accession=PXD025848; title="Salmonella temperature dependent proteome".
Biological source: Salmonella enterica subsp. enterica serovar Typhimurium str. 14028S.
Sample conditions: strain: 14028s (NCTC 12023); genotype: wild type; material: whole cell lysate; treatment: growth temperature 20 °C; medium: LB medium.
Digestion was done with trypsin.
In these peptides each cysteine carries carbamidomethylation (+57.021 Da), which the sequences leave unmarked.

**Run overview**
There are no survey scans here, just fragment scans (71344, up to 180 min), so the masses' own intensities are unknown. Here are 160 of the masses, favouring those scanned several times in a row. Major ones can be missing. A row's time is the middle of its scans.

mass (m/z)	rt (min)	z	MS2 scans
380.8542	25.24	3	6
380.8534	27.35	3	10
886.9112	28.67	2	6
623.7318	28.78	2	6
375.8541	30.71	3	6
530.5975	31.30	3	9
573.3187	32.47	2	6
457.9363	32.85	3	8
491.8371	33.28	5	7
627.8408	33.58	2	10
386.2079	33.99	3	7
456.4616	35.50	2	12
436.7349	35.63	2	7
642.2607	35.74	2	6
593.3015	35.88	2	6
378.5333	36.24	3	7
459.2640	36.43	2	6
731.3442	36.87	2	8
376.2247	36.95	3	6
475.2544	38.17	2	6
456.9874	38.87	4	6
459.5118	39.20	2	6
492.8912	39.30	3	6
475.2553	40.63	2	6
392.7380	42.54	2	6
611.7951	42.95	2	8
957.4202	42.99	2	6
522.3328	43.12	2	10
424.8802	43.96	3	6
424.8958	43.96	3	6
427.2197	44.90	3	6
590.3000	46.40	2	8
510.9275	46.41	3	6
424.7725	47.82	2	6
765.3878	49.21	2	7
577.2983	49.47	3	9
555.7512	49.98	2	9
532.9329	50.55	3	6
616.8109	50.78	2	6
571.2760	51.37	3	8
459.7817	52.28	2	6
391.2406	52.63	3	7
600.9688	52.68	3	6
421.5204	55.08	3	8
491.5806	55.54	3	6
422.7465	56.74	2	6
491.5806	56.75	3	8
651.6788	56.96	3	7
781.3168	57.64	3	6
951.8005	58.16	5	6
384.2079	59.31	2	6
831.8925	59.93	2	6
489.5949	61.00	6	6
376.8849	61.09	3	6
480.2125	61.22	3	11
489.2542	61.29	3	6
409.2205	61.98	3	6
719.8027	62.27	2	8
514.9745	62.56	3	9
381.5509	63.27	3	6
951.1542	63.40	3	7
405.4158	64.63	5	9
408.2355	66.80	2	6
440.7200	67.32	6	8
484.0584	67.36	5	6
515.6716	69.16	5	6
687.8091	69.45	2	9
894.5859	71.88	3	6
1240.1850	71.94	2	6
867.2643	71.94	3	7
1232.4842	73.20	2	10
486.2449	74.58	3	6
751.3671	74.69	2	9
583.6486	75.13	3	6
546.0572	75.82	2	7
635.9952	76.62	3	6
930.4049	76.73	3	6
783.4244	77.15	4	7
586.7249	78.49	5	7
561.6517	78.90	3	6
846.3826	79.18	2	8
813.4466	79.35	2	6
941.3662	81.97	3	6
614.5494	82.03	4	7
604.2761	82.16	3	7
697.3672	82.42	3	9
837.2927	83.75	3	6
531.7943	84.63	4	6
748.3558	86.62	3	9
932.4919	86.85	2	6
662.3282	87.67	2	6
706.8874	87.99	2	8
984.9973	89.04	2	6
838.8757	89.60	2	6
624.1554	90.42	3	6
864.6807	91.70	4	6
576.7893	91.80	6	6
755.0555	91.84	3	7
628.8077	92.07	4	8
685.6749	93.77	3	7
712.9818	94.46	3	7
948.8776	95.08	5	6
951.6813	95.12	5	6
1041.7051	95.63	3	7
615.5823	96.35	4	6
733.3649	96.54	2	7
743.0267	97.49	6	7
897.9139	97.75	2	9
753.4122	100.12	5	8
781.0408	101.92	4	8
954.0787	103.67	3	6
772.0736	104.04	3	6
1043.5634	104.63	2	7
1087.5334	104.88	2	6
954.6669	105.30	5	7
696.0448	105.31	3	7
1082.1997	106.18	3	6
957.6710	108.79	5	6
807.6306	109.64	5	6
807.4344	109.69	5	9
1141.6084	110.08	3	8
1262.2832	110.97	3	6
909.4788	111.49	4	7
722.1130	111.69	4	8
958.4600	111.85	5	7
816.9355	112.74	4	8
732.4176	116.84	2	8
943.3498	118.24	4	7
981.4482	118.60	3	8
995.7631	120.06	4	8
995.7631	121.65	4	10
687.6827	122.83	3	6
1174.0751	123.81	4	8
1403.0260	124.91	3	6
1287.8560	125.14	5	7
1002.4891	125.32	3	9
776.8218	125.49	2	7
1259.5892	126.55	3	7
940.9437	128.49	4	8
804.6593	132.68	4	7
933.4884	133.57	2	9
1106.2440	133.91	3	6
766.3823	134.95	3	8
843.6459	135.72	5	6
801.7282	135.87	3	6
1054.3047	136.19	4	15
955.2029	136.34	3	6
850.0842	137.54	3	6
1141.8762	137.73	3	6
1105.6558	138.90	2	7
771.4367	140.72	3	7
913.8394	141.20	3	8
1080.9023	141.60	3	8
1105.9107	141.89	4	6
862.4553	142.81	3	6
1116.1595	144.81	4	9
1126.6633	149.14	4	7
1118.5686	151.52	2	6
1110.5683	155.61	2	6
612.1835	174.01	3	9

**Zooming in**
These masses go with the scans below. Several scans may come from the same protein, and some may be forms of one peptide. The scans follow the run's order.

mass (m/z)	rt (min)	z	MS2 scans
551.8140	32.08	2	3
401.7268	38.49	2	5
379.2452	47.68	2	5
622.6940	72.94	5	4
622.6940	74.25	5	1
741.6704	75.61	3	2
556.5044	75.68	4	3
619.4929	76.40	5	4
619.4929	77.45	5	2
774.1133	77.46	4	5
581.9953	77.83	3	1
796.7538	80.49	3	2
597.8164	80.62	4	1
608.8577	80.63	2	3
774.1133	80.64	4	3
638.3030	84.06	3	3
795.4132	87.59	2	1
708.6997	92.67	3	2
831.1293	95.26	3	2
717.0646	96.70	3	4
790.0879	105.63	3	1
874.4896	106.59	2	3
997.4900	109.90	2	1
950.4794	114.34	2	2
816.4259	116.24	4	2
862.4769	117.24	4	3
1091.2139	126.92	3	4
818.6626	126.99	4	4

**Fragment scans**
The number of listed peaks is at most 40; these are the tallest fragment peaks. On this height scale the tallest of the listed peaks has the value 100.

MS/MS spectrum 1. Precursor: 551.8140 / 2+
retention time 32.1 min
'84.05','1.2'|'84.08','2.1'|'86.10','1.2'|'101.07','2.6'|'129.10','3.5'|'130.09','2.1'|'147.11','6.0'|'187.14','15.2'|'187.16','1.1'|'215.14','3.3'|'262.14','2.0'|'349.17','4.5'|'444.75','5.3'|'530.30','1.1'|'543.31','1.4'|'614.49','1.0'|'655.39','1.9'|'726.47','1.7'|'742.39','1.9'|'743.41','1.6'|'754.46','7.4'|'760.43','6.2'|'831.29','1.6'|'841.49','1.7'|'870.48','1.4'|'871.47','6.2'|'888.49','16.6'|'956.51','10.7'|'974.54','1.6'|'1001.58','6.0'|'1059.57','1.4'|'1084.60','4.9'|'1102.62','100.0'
Likeliest peptide: TLQGRVVSDK
Conf.: confident
Other possibilities: none
Protein: Small ribosomal subunit protein uS17 (rpsQ, P66451)
What each peak is: 1102.62 prec, 888.49 y8, 187.14 a2, 956.51 b9, 754.46 b7, 760.43 y7, 871.47 y8-NH3, 1001.58 y9, 147.11 y1, 444.75 y8²⁺, 349.17 y3, 129.10 y1-H2O, 215.14 b2, 101.07 Q immonium, 130.09 y1-NH3, 84.08 K-NH3 immonium, 262.14 y2, 655.39 b6, 841.49 b8, 743.41 y7-NH3, 543.31 prec-NH3²⁺, 870.48 y8-H2O, 86.10 L/I immonium, 84.05 Q-NH3 immonium

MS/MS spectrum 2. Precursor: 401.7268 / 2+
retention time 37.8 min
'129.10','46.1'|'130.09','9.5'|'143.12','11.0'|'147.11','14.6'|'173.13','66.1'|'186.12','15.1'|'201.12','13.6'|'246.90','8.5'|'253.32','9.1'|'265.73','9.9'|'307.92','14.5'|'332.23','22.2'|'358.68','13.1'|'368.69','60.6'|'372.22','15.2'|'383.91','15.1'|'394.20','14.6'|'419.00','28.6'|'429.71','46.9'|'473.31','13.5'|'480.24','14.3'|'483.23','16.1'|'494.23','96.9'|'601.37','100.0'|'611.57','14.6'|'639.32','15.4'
Likeliest peptide: no reliable match

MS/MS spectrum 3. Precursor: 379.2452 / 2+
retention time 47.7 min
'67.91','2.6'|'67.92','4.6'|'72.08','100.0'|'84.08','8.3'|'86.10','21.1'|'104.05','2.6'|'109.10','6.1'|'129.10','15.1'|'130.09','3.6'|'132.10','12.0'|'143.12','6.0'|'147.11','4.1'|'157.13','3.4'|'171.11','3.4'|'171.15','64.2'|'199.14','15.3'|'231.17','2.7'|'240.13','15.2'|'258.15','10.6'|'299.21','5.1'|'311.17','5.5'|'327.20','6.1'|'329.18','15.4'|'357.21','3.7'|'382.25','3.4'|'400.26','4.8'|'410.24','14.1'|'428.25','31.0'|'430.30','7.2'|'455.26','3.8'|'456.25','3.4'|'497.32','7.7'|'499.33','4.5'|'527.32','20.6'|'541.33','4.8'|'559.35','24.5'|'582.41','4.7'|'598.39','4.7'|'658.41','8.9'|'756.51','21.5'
Likeliest peptide: VVEKAVL
Conf.: fairly confident
Other possibilities: none
Protein: Small ribosomal subunit protein uS17 (rpsQ, P66451)
What each peak is: 72.08 V immonium, 171.15 a2, 428.25 VEKA internal, 559.35 y5, 86.10 L/I immonium, 527.32 b5, 329.18 EKA internal, 199.14 b2, 240.13 EK-H2O internal, 132.10 y1, 258.15 EK internal, 658.41 y6, 84.08 K-NH3 immonium, 430.30 y4, 143.12 AV-CO internal, 311.17 EKA-H2O internal, 299.21 KAV internal, 541.33 y5-H2O, 499.33 a5, 357.21 VEK internal, 171.11 AV internal, 231.17 y2

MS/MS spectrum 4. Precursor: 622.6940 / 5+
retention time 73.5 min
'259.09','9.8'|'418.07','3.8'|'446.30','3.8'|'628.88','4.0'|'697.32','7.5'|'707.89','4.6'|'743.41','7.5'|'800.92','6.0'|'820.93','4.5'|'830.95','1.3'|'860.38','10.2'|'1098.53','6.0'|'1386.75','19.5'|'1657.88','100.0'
Likeliest peptide: M[+15.9949]HVHDENNECGIGDVVEIRECRPLSK
Conf.: tentative
Other possibilities: none
Protein: Small ribosomal subunit protein uS17 (rpsQ, P66451), if the peptide is right
What each peak is: 1657.88 y14, 1386.75 y11, 743.41 y12²⁺, 800.92 y13²⁺, 820.93 y14-NH3²⁺

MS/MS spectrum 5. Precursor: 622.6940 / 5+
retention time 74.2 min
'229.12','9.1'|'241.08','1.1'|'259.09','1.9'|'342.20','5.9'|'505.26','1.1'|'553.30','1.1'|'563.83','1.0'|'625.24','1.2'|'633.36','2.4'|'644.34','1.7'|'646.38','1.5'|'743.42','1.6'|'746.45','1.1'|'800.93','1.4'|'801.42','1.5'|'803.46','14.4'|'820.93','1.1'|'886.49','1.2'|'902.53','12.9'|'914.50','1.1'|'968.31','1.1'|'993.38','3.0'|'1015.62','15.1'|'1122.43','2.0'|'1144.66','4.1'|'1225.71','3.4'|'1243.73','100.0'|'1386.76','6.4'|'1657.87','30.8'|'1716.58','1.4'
Likeliest peptide: M[+15.9949]HVHDENNECGIGDVVEIRECRPLSK
Conf.: fairly confident
Other possibilities: none
Protein: Small ribosomal subunit protein uS17 (rpsQ, P66451)
What each peak is: 1657.87 y14, 1386.76 y11, 342.20 VEI internal, 993.38 b8, 1122.43 b9, 644.34 y10²⁺, 743.42 y12²⁺, 800.93 y13²⁺, 914.50 y16²⁺, 553.30 y14³⁺, 820.93 y14-NH3²⁺

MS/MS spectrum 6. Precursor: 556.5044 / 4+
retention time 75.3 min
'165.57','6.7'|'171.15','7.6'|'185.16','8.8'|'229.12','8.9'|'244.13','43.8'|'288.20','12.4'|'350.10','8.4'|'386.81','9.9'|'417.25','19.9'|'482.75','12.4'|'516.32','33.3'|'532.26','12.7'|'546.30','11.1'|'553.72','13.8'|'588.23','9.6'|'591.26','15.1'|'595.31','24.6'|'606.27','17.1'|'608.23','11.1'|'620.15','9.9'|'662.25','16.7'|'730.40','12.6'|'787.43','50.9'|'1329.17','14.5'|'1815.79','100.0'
Likeliest peptide: MHVHDENNECGIGDVVEIR
Conf.: fairly confident
Other possibilities: none
Protein: Small ribosomal subunit protein uS17 (rpsQ, P66451)
What each peak is: 787.43 y7, 516.32 y4, 417.25 y3, 662.25 b11²⁺, 553.72 b9²⁺, 730.40 y6, 288.20 y2

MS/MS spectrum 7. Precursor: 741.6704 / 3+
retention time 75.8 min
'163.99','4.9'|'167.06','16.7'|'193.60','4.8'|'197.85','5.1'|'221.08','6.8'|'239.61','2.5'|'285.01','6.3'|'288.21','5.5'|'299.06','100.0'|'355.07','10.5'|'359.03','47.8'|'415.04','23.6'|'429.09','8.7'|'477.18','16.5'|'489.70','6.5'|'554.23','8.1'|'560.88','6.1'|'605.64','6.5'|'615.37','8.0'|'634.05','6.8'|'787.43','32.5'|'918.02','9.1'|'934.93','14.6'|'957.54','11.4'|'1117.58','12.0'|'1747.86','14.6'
Likeliest peptide: MHVHDENNECGIGDVVEIR
Conf.: fairly confident
Other possibilities: none
Protein: Small ribosomal subunit protein uS17 (rpsQ, P66451)
What each peak is: 787.43 y7, 1117.58 y10, 957.54 y9, 615.37 y5, 288.21 y2

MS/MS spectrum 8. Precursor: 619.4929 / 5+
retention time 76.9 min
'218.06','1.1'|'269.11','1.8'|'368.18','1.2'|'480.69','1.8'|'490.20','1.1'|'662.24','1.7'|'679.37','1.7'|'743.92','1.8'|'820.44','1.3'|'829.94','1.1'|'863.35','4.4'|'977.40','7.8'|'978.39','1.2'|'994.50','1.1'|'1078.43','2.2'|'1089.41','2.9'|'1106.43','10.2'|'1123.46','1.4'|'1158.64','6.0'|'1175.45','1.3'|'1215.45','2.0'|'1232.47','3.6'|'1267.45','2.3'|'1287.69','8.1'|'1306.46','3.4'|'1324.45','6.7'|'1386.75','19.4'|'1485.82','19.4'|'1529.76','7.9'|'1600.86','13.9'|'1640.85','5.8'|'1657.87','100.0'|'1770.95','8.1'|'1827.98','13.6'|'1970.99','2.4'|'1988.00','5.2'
Against scan 5, the neutral mass is about 16.01 Da lighter. The peaks in common include that scan's y11 and y14. Moved by the same mass: scan 5's b8 to 977.40, b9 to 1106.43.
Likeliest peptide: MHVHDENNECGIGDVVEIRECRPLSK
Conf.: confident
Other possibilities: none
Protein: Small ribosomal subunit protein uS17 (rpsQ, P66451)
What each peak is: 1657.87 y14, 1485.82 y12, 1386.75 y11, 1600.86 y13, 1827.98 y16, 1106.43 b9, 1287.69 y10, 1770.95 y15, 977.40 b8, 1158.64 y9, 1640.85 y14-NH3, 1988.00 y17, 863.35 b7, 1306.46 b11-NH3, 1089.41 b9-NH3, 1970.99 y17-NH3, 1078.43 a9, 480.69 b8-NH3²⁺, 269.11 b2, 662.24 b11²⁺, 820.44 y14-H2O²⁺, 368.18 b3, 218.06 CG internal, 994.50 y17²⁺

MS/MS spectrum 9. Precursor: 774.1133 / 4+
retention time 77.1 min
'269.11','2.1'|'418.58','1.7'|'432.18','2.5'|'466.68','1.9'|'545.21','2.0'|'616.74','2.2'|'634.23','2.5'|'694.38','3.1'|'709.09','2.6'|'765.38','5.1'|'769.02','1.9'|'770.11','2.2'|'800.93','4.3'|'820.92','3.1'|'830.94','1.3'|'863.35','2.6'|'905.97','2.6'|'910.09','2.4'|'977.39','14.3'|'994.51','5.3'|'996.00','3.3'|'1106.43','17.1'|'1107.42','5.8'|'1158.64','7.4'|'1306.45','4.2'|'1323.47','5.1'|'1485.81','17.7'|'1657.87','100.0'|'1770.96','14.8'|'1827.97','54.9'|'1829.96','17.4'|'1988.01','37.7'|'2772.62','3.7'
The same neutral mass as scan 8, in a different charge state and at about the same time. The peaks in common include that scan's b9, y9, y12, y14, y15, y16, y17 and y17²⁺.
Likeliest peptide: MHVHDENNECGIGDVVEIRECRPLSK
Conf.: fairly confident
Other possibilities: none
Protein: Small ribosomal subunit protein uS17 (rpsQ, P66451)
What each peak is: 1657.87 y14, 1827.97 y16, 1988.01 y17, 1485.81 y12, 1106.43 b9, 1770.96 y15, 977.39 b8, 1158.64 y9, 994.51 y17²⁺, 1323.47 b11, 800.93 y13²⁺, 1306.45 b11-NH3, 820.92 y14-NH3²⁺, 905.97 y16-NH3²⁺, 863.35 b7, 432.18 b7²⁺, 269.11 b2, 545.21 b9-NH3²⁺

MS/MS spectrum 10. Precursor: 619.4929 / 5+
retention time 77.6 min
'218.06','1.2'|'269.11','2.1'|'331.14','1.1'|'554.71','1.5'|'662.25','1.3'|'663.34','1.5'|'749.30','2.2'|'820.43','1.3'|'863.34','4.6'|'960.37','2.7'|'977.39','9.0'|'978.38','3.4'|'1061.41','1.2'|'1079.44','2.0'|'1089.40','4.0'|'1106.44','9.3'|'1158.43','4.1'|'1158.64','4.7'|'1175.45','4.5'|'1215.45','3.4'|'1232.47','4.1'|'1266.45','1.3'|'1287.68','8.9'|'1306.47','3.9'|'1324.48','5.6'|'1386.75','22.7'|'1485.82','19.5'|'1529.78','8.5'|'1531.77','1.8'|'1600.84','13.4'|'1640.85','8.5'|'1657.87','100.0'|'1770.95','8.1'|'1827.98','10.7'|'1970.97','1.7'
Same precursor as scan 8. Shared peaks include that scan's y9, y10, y11, y12, y13, y14, y15 and y16.
Likeliest peptide: MHVHDENNECGIGDVVEIRECRPLSK
Conf.: confident
Other possibilities: none
Protein: Small ribosomal subunit protein uS17 (rpsQ, P66451)
What each peak is: 1657.87 y14, 1386.75 y11, 1485.82 y12, 1600.84 y13, 1827.98 y16, 1106.44 b9, 977.39 b8, 1287.68 y10, 1640.85 y14-NH3, 1770.95 y15, 1158.64 y9, 863.34 b7, 1089.40 b9-NH3, 1306.47 b11-NH3, 960.37 b8-NH3, 749.30 b6, 269.11 b2, 1970.97 y17-NH3, 663.34 y17³⁺, 820.43 y14-H2O²⁺, 662.25 b11²⁺, 1266.45 b10, 218.06 CG internal, 331.14 CGI internal

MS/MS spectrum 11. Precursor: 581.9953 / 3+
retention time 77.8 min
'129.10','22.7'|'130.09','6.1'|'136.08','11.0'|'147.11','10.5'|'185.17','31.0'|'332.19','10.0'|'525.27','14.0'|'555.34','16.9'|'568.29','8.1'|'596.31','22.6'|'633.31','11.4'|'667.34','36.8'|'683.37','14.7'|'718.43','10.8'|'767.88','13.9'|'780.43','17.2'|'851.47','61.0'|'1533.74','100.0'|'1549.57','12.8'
Likeliest peptide: LAAKPSDPALLAAYQSK
Conf.: fairly confident
Other possibilities: none
Protein: SPI-1 type 3 secretion system needle filament protein (sctF1, P41784)
What each peak is: 851.47 b9, 667.34 y6, 129.10 y1-H2O, 596.31 y5, 780.43 b8, 683.37 b7, 525.27 y4, 136.08 Y immonium, 147.11 y1, 130.09 y1-NH3

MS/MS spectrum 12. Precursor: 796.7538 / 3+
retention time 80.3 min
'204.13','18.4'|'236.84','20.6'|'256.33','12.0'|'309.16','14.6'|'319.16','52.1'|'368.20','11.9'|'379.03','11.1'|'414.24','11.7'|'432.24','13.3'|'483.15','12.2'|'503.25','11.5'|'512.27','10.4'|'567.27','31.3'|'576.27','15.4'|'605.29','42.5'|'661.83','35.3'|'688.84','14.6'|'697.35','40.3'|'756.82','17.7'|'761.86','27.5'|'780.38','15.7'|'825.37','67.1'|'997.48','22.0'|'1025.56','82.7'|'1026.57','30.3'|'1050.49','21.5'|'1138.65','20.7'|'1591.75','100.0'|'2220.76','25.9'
Likeliest peptide: HESGVVTDPQTVLPTTTLHEVK
Conf.: fairly confident
Other possibilities: none
Protein: Inosine-5'-monophosphate dehydrogenase (guaB, A0A0F6B4R7)
What each peak is: 1025.56 y9, 825.37 b8, 567.27 b11-H2O²⁺, 1050.49 b10, 1138.65 y10, 576.27 b11²⁺, 414.24 y7²⁺, 512.27 y4

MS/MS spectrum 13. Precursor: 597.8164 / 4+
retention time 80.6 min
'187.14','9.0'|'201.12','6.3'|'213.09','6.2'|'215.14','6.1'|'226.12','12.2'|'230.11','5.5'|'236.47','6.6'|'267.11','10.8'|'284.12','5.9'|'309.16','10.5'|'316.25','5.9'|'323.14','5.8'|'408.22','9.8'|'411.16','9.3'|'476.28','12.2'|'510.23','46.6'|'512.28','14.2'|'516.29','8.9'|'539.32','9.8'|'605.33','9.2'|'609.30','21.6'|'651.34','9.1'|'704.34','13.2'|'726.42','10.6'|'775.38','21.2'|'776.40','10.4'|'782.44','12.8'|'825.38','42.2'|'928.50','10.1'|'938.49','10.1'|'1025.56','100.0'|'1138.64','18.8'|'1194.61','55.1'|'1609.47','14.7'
The same neutral mass as scan 12, at another charge and at about the same time. The peaks in common include that scan's b8, y4, y9 and y10.
Likeliest peptide: HESGVVTDPQTVLPTTTLHEVK
Conf.: fairly confident
Other possibilities: none
Protein: Inosine-5'-monophosphate dehydrogenase (guaB, A0A0F6B4R7)
What each peak is: 1025.56 y9, 510.23 b5, 825.38 b8, 609.30 b6, 1138.64 y10, 512.28 y4, 782.44 y14²⁺, 226.12 PQ internal, 267.11 b2, 726.42 y6, 928.50 y8, 539.32 PQTVL internal, 411.16 b4, 651.34 PTTTLH internal, 187.14 TL-CO internal, 201.12 VT internal, 213.09 DP internal, 215.14 TL internal, 230.11 QT internal

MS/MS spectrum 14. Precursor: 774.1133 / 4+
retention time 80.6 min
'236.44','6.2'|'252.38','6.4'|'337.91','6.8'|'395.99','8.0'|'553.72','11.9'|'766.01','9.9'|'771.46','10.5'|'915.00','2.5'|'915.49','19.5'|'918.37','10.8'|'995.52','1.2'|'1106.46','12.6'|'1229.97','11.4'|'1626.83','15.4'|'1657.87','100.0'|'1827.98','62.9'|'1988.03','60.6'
Same precursor as scan 9, but 4 min later. Shared peaks include that scan's y14, y16 and y17.
Likeliest peptide: MHVHDENNECGIGDVVEIRECRPLSK
Conf.: tentative
Other possibilities: none
Protein: Small ribosomal subunit protein uS17 (rpsQ, P66451), if the peptide is right
What each peak is: 1657.87 y14, 1827.98 y16, 1988.03 y17, 553.72 b9²⁺

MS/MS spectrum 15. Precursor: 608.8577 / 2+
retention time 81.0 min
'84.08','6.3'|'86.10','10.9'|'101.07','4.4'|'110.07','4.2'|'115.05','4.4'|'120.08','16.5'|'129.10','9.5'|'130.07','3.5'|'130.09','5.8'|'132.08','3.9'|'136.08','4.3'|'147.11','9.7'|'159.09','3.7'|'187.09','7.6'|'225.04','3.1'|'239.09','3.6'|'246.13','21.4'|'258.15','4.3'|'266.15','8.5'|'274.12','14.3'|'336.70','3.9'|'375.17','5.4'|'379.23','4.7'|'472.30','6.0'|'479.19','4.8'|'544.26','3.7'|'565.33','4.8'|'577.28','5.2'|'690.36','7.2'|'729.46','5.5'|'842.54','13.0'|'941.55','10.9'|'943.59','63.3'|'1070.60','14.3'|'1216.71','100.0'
Likeliest peptide: SWTLVRVVEK
Conf.: confident
Other possibilities: none
Protein: Small ribosomal subunit protein uS17 (rpsQ, P66451)
What each peak is: 943.59 y8, 246.13 a2, 1070.60 b9, 274.12 b2, 842.54 y7, 941.55 b8, 86.10 L/I immonium, 147.11 y1, 129.10 y1-H2O, 84.08 K-NH3 immonium, 472.30 y8²⁺, 130.09 y1-NH3, 729.46 y6, 375.17 b3, 565.33 y9²⁺, 258.15 y2-H2O, 159.09 W immonium

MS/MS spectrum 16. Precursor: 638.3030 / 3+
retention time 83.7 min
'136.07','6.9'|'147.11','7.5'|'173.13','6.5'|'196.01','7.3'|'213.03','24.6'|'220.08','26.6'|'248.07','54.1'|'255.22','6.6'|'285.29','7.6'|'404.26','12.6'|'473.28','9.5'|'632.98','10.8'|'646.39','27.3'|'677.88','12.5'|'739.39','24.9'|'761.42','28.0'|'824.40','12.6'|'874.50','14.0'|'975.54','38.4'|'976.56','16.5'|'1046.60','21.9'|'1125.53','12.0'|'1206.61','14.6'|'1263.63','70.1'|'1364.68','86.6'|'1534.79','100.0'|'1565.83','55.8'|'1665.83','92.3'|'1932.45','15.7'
Likeliest peptide: SCMGLTGCATIDELRTK
Conf.: confident
Other possibilities: none
Protein: Inosine-5'-monophosphate dehydrogenase (guaB, A0A0F6B4R7)
What each peak is: 1534.79 y14, 1665.83 y15, 1364.68 y12, 1263.63 y11, 248.07 b2, 975.54 y8, 761.42 y6, 646.39 y5, 220.08 a2, 739.39 y13²⁺, 1046.60 y9, 1206.61 y10, 874.50 y7, 404.26 y3, 147.11 y1

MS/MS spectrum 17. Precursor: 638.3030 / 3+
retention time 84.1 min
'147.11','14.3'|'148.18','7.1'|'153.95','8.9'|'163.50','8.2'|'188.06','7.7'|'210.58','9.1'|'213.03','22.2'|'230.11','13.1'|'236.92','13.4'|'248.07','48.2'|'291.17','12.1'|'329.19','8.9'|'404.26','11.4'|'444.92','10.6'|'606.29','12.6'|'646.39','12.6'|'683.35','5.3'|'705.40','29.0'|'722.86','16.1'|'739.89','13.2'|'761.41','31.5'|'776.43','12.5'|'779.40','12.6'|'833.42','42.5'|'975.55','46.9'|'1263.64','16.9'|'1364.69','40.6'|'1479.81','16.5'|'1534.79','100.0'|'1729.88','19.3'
Same precursor as scan 16 and at about the same time. Shared peaks include that scan's y1, y3, y5, y6, y8, y11, y12 and y14.
Likeliest peptide: SCMGLTGCATIDELRTK
Conf.: confident
Other possibilities: none
Protein: Inosine-5'-monophosphate dehydrogenase (guaB, A0A0F6B4R7)
What each peak is: 1534.79 y14, 248.07 b2, 975.55 y8, 833.42 y15²⁺, 1364.69 y12, 761.41 y6, 1263.64 y11, 147.11 y1, 646.39 y5, 404.26 y3

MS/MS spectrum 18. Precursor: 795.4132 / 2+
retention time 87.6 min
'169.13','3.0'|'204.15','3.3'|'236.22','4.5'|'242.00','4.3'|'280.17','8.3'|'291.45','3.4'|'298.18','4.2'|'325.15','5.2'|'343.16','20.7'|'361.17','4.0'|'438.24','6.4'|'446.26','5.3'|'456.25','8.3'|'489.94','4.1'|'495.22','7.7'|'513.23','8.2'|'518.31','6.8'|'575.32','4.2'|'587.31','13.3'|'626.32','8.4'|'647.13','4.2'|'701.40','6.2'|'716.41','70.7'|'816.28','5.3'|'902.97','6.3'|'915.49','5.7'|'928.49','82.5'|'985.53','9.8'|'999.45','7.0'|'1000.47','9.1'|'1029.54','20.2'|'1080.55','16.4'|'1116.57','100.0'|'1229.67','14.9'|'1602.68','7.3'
Likeliest peptide: ASTTISTPDPTPFVR
Conf.: fairly confident
Other possibilities: none
Protein: Putative NAD(P)H nitroreductase (ydjA, A0A0F6B0M6)
What each peak is: 1116.57 y10, 928.49 y8, 716.41 y6, 343.16 b4-H2O, 1029.54 y9, 1229.67 y11, 456.25 b5-H2O, 518.31 y4, 361.17 b4

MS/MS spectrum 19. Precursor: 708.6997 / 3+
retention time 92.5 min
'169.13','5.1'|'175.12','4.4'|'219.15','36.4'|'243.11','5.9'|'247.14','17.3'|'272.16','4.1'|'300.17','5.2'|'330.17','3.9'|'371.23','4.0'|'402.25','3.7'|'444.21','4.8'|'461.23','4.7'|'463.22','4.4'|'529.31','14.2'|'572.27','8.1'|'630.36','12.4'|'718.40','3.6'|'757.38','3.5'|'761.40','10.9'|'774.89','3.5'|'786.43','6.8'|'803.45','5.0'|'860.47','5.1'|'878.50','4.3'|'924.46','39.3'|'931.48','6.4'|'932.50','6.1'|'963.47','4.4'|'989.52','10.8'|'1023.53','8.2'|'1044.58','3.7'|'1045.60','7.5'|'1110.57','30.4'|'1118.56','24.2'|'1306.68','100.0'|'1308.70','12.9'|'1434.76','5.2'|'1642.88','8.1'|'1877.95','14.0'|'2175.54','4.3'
Likeliest peptide: FVTDLNQPVSVYMTPKER
Conf.: confident
Other possibilities: none
Protein: Inosine-5'-monophosphate dehydrogenase (guaB, A0A0F6B4R7)
What each peak is: 1306.68 y11, 924.46 y7, 219.15 a2, 1110.57 y9, 247.14 b2, 529.31 y4, 1877.95 y16, 630.36 y5, 761.40 y6, 1023.53 y8, 243.11 NQ internal, 1434.76 y12, 444.21 TDLN internal, 175.12 y1, 463.22 b4, 330.17 TDL internal, 774.89 y13²⁺
Probable second peptide in the scan: IWEEGSDEVLIK, charge 2, m/z 709.36; its peaks: 300.17 b2, 803.45 y7, 860.47 y8, 989.52 y9, 1118.56 y10

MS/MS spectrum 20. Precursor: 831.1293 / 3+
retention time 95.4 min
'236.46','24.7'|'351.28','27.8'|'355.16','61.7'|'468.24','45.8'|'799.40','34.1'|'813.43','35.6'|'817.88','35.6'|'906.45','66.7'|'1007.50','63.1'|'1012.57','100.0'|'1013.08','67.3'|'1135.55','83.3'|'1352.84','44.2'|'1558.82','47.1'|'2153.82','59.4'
Likeliest peptide: LPEQPLAGKPVLIQTSSMGAIGGAR
Conf.: tentative
Other possibilities: none
Protein: Quinone reductase (yieF, A0A0F6B919), if the peptide is right
What each peak is: 1012.57 y21²⁺, 1135.55 y12, 906.45 y10, 1007.50 y11, 468.24 b4

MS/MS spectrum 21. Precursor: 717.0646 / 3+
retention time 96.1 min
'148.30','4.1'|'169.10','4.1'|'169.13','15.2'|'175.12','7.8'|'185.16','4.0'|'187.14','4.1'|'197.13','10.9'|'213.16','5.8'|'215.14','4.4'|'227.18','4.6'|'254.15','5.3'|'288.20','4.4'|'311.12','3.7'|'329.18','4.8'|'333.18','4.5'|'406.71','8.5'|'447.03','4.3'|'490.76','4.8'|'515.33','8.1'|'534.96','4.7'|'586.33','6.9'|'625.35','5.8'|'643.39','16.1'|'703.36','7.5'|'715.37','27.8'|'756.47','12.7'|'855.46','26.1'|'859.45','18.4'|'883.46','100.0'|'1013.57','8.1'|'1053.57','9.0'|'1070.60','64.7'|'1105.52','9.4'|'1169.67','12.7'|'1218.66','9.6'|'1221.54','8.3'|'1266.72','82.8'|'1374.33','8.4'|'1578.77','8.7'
Likeliest peptide: SASRLAEPAPVGEQLQNILR
Conf.: confident
Other possibilities: none
Protein: Putative NAD(P)H nitroreductase (ydjA, A0A0F6B0M6)
What each peak is: 883.46 b9, 1266.72 y11, 1070.60 y9, 715.37 b7, 643.39 y5, 169.13 PV-CO internal, 756.47 y6, 1169.67 y10, 197.13 PV internal, 1053.57 y9-NH3, 406.71 b8²⁺, 1013.57 y8, 515.33 y4, 175.12 y1, 586.33 b6, 625.35 y11-NH3²⁺, 254.15 PVG internal, 490.76 b10²⁺, 227.18 IL internal, 288.20 y2, 169.10 PA internal

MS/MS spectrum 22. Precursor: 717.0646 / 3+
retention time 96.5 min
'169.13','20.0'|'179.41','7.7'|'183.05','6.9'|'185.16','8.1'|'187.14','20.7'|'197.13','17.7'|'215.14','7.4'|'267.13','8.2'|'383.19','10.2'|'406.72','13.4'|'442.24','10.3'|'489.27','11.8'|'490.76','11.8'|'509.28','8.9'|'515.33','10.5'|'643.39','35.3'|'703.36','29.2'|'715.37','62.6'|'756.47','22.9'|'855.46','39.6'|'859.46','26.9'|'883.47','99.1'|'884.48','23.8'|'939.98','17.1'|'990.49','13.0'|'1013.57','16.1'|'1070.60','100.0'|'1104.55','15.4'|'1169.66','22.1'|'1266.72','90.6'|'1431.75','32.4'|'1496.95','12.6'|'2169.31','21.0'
Same precursor as scan 21 and at about the same time. The peaks in common include scan 21's b10²⁺, y4, y5, y6, y8, y9, y10 and y11.
Likeliest peptide: SASRLAEPAPVGEQLQNILR
Conf.: fairly confident
Other possibilities: none
Protein: Putative NAD(P)H nitroreductase (ydjA, A0A0F6B0M6)
What each peak is: 1070.60 y9, 883.47 b9, 1266.72 y11, 715.37 b7, 643.39 y5, 756.47 y6, 1169.66 y10, 169.13 PV-CO internal, 197.13 PV internal, 1013.57 y8, 406.72 b8²⁺, 490.76 b10²⁺, 515.33 y4, 442.24 b9²⁺, 383.19 PVGE internal

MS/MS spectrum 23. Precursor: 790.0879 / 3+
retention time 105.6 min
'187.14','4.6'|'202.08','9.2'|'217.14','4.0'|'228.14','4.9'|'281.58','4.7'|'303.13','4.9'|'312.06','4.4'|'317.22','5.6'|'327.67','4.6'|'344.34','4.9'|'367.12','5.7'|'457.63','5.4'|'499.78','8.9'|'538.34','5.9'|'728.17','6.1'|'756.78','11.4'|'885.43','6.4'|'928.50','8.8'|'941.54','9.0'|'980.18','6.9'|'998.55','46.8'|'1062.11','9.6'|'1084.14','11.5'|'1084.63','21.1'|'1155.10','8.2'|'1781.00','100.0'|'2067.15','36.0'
Likeliest peptide: SNTPIIVDGKDVMPEVNAVLEK
Conf.: tentative
Other possibilities: none
Protein: Glucose-6-phosphate isomerase (pgi, Q8ZKI4), if the peptide is right
What each peak is: 998.55 y9, 202.08 b2, 499.78 y9²⁺, 928.50 y17²⁺, 303.13 b3

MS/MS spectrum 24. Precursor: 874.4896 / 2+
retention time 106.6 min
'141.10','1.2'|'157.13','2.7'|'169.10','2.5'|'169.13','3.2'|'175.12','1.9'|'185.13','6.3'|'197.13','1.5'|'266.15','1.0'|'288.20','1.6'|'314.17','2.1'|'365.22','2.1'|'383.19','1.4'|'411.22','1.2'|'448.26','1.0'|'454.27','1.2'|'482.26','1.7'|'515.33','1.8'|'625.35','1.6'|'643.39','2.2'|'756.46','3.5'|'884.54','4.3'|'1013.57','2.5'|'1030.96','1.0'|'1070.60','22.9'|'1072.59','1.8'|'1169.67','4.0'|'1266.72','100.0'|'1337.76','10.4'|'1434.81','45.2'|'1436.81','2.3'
Compared with scan 21, the neutral mass is about 401.21 Da lighter. Shared peaks include that scan's y1, y2, y4, y5, y8, y9, y10 and y11. Shifted by that mass: scan 21's b6 to 185.13 (b2 here), b7 to 314.17 (b3 here), b9 to 482.26 (b5 here).
Likeliest peptide: LAEPAPVGEQLQNILR
Conf.: confident
Other possibilities: none
Protein: Putative NAD(P)H nitroreductase (ydjA, A0A0F6B0M6)
What each peak is: 1266.72 y11, 1434.81 y13, 1070.60 y9, 1337.76 y12, 185.13 b2, 884.54 y7, 1169.67 y10, 169.13 PV-CO internal, 157.13 a2, 1013.57 y8, 169.10 PA internal, 643.39 y5, 365.22 PAPV internal, 314.17 b3, 175.12 y1, 515.33 y4, 482.26 b5, 625.35 y11-NH3²⁺, 288.20 y2, 197.13 PV internal, 383.19 PVGE internal, 454.27 a5, 411.22 b4, 141.10 PA-CO internal, 266.15 PAP internal

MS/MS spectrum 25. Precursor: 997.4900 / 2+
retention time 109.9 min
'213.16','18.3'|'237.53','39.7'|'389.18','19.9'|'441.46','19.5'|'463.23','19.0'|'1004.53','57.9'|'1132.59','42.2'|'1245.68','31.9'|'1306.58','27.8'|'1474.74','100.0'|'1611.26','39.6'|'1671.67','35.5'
Likeliest peptide: FDTGVDNLQTQVTEALDK
Conf.: tentative
Other possibilities: none
Protein: SPI-1 type 3 secretion system needle filament protein (sctF1, P41784), if the peptide is right
What each peak is: 1474.74 y13, 1004.53 y9, 1132.59 y10, 1245.68 y11

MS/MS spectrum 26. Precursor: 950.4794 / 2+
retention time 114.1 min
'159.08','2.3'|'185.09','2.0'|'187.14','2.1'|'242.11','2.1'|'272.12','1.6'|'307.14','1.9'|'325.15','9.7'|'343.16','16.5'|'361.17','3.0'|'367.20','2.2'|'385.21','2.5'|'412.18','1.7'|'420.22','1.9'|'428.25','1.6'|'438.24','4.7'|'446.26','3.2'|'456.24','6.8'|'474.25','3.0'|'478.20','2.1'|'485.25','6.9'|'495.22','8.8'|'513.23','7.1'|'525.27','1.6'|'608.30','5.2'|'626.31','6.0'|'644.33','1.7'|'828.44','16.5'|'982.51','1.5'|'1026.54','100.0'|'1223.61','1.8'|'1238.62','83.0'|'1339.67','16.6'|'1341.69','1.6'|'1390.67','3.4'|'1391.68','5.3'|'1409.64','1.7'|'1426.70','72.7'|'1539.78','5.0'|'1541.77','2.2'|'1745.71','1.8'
Relative to scan 18, the neutral mass is about 310.13 Da heavier. Shared peaks include scan 18's b4. Shifted by that mass: that scan's y4 to 828.44 (y6 here), y6 to 1026.54 (y8 here), y8 to 1238.62 (y10 here), y9 to 1339.67 (y11 here), y10 to 1426.70 (y12 here).
Likeliest peptide: ASTTISTPDPTPFVRYF
Conf.: confident
Other possibilities: none
Protein: Putative NAD(P)H nitroreductase (ydjA, A0A0F6B0M6)
What each peak is: 1026.54 y8, 1238.62 y10, 1426.70 y12, 1339.67 y11, 343.16 b4-H2O, 828.44 y6, 485.25 y3, 456.24 b5-H2O, 1539.78 y13, 446.26 a5, 474.25 b5, 361.17 b4, 159.08 b2, 242.11 b3-H2O, 644.33 b7-H2O

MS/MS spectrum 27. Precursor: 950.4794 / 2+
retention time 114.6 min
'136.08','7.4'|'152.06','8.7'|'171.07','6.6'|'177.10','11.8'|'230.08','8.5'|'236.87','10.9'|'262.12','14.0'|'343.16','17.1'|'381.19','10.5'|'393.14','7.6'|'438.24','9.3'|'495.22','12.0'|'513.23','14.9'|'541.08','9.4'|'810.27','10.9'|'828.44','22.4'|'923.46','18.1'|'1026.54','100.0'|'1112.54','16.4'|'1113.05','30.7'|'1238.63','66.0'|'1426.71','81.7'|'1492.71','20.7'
The same precursor as scan 26 and at about the same time. The peaks in common include that scan's y6, y8, y10 and y12.
Likeliest peptide: ASTTISTPDPTPFVRYF
Conf.: fairly confident
Other possibilities: none
Protein: Putative NAD(P)H nitroreductase (ydjA, A0A0F6B0M6)
What each peak is: 1026.54 y8, 1426.71 y12, 1238.63 y10, 828.44 y6, 343.16 b4-H2O, 136.08 Y immonium

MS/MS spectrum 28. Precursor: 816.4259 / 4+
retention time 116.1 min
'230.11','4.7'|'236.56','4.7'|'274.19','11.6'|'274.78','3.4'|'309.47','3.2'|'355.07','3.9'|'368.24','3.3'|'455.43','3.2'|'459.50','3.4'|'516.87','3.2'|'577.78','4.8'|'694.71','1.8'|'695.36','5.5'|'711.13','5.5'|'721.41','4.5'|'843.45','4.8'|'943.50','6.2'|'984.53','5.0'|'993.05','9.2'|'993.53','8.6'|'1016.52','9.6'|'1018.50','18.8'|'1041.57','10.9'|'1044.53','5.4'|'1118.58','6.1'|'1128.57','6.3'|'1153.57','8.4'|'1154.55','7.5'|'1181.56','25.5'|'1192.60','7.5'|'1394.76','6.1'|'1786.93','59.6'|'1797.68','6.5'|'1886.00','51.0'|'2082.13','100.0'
Likeliest peptide: ALTERN[+0.9840]GFAGYPVVTEDNELVGIITGRDVR
Conf.: fairly confident
Other possibilities: none
Protein: Inosine-5'-monophosphate dehydrogenase (guaB, A0A0F6B4R7)
What each peak is: 2082.13 y19, 1786.93 y16, 1886.00 y17, 1181.56 b11, 1018.50 b10, 274.19 y2, 1041.57 y19²⁺, 1153.57 a11, 943.50 y17²⁺, 984.53 y18-NH3²⁺, 843.45 y15²⁺, 721.41 y13²⁺, 694.71 y19³⁺

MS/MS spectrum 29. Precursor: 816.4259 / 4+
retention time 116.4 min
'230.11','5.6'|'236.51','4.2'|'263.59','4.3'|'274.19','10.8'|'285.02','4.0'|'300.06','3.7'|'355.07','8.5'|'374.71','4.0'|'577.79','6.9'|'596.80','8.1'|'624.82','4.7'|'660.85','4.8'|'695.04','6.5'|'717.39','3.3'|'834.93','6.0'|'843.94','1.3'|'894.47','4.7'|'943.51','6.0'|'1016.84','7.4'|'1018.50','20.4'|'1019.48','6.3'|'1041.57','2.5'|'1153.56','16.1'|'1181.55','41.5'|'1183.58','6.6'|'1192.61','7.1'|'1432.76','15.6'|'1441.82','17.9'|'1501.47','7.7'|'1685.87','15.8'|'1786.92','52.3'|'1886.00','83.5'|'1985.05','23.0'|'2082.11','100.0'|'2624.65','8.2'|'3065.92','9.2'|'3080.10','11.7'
Same precursor as scan 28 and at about the same time. The peaks in common include that scan's b10, b11, y2, y16, y17, y17²⁺, y19 and y19²⁺.
Likeliest peptide: ALTERN[+0.9840]GFAGYPVVTEDNELVGIITGRDVR
Conf.: fairly confident
Other possibilities: none
Protein: Inosine-5'-monophosphate dehydrogenase (guaB, A0A0F6B4R7)
What each peak is: 2082.11 y19, 1886.00 y17, 1786.92 y16, 1181.55 b11, 1985.05 y18, 1018.50 b10, 1441.82 y13, 1153.56 a11, 1685.87 y15, 274.19 y2, 943.51 y17²⁺, 834.93 y15-NH3²⁺, 1041.57 y19²⁺

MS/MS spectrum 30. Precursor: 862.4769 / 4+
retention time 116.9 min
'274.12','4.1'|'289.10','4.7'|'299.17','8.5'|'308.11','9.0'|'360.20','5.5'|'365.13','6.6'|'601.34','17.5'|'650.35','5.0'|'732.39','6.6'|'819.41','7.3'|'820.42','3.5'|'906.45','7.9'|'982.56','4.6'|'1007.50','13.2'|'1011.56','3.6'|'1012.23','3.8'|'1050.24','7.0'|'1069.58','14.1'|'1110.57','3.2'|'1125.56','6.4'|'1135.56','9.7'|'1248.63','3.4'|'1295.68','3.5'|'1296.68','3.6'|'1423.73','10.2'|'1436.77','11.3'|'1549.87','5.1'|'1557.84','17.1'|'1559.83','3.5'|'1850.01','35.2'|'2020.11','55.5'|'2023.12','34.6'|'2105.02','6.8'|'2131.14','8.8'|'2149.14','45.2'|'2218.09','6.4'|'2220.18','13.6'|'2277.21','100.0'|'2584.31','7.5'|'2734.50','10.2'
Likeliest peptide: NAIDWLSRLPEQPLAGKPVLIQTSSMGAIGGAR
Conf.: fairly confident
Other possibilities: none
Protein: Quinone reductase (yieF, A0A0F6B919)
What each peak is: 601.34 y7, 1557.84 y16, 1069.58 b9, 1007.50 y11, 2734.50 y27, 1423.73 b12, 1135.56 y12, 299.17 b3, 906.45 y10, 819.41 y9, 1050.24 y30³⁺, 732.39 y8, 360.20 y4, 1296.68 b11 M+1, 1295.68 b11, 1248.63 y13

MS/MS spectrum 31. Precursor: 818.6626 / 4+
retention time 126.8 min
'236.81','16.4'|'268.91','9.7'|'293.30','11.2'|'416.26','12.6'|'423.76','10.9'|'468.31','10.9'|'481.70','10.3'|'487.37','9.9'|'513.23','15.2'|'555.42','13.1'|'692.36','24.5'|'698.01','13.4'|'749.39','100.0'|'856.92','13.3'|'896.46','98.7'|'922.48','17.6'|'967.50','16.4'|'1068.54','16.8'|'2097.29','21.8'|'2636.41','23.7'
Likeliest peptide: VDPQTGEVVDQGTLDHLTGQLTAFGEFIQR
Conf.: tentative
Other possibilities: none
Protein: Quinone reductase (yieF, A0A0F6B919), if the peptide is right
What each peak is: 749.39 y6, 896.46 y7, 692.36 y5, 1068.54 y9, 967.50 y8, 513.23 PQTGE internal, 416.26 y3

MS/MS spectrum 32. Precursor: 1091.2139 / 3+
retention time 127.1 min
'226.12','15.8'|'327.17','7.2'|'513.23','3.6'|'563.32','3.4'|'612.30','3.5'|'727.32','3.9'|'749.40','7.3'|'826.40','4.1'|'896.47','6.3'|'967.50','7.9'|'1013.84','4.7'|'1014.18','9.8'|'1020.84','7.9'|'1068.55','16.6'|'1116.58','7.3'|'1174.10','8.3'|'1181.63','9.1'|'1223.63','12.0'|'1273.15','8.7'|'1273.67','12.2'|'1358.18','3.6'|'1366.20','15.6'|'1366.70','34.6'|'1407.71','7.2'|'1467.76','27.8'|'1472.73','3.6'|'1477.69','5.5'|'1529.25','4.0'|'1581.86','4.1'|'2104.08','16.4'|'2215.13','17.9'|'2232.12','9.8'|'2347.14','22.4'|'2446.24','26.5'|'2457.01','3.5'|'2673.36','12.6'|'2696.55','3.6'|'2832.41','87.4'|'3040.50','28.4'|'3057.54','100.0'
Likeliest peptide: VDPQTGEVVDQGTLDHLTGQLTAFGEFIQR
Conf.: confident
Other possibilities: none
Protein: Quinone reductase (yieF, A0A0F6B919)
What each peak is: 3057.54 y28, 2832.41 y26, 1366.70 y12, 3040.50 y28-NH3, 1467.76 y13, 2446.24 y22, 2347.14 y21, 2215.13 y20-NH3, 1068.55 y9, 2104.08 y19, 226.12 PQ internal, 1366.20 y25²⁺, 1223.63 y22²⁺, 2232.12 y20, 1181.63 y10, 1273.15 y23²⁺, 1174.10 y21²⁺, 967.50 y8, 749.40 y6, 1116.58 y20²⁺, 1407.71 y26-H2O²⁺, 327.17 PQT internal, 896.47 y7, 826.40 b8, 1529.25 y28²⁺, 727.32 b7, 513.23 PQTGE internal, 612.30 PQTGEV internal, 563.32 y4

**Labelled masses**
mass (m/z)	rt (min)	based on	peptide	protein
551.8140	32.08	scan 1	TLQGRVVSDK	rpsQ
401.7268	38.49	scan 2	no label	-
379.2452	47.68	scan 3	VVEKAVL	rpsQ
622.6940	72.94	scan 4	M[+15.9949]HVHDENNECGIGDVVEIRECRPLSK (uncertain)	rpsQ, if the peptide is right
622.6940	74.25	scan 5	M[+15.9949]HVHDENNECGIGDVVEIRECRPLSK	rpsQ
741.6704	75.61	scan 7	MHVHDENNECGIGDVVEIR	rpsQ
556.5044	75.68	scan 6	MHVHDENNECGIGDVVEIR	rpsQ
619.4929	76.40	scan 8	MHVHDENNECGIGDVVEIRECRPLSK	rpsQ
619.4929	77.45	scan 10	MHVHDENNECGIGDVVEIRECRPLSK	rpsQ
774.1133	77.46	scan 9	MHVHDENNECGIGDVVEIRECRPLSK	rpsQ
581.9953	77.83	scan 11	LAAKPSDPALLAAYQSK	sctF1
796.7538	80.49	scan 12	HESGVVTDPQTVLPTTTLHEVK	guaB
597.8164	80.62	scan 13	HESGVVTDPQTVLPTTTLHEVK	guaB
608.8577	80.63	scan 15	SWTLVRVVEK	rpsQ
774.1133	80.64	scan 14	MHVHDENNECGIGDVVEIRECRPLSK (uncertain)	rpsQ, if the peptide is right
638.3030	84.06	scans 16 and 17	SCMGLTGCATIDELRTK	guaB
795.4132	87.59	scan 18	ASTTISTPDPTPFVR	ydjA
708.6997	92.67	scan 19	FVTDLNQPVSVYMTPKER	guaB
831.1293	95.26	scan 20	LPEQPLAGKPVLIQTSSMGAIGGAR (uncertain)	yieF, if the peptide is right
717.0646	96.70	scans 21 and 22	SASRLAEPAPVGEQLQNILR	ydjA
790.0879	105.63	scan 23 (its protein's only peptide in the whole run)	SNTPIIVDGKDVMPEVNAVLEK (uncertain)	pgi, if the peptide is right (rests on one peptide)
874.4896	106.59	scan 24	LAEPAPVGEQLQNILR	ydjA
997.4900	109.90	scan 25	FDTGVDNLQTQVTEALDK (uncertain)	sctF1, if the peptide is right
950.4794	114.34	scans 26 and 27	ASTTISTPDPTPFVRYF	ydjA
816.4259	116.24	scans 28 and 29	ALTERN[+0.9840]GFAGYPVVTEDNELVGIITGRDVR	guaB
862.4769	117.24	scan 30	NAIDWLSRLPEQPLAGKPVLIQTSSMGAIGGAR	yieF
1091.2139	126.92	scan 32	VDPQTGEVVDQGTLDHLTGQLTAFGEFIQR	yieF
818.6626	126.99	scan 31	VDPQTGEVVDQGTLDHLTGQLTAFGEFIQR (uncertain)	yieF, if the peptide is right

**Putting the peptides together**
- Scans 1, 3, 5, 6, 7, 8, 9, 10 and 15: 5 peptides of Small ribosomal subunit protein uS17 (rpsQ, P66451). These scans cover residues 7-16, 44-69 and 72-84 of its 84 residues. Scans 4 and 14 may belong here too.
- Scans 12, 13, 16, 17, 19, 28 and 29: 4 peptides of Inosine-5'-monophosphate dehydrogenase (guaB, A0A0F6B4R7). These scans cover residues 117-186 and 468-484 of its 516 residues.
- Scans 18, 21, 22, 24, 26 and 27: 4 peptides of Putative NAD(P)H nitroreductase (ydjA, A0A0F6B0M6). These scans cover residues 12-31 and 167-183 of its 183 residues.
- Scans 30 and 32: 2 peptides of Quinone reductase (yieF, A0A0F6B919). These scans cover residues 93-125 and 156-185 of its 188 residues. Scans 20 and 31 may belong here too.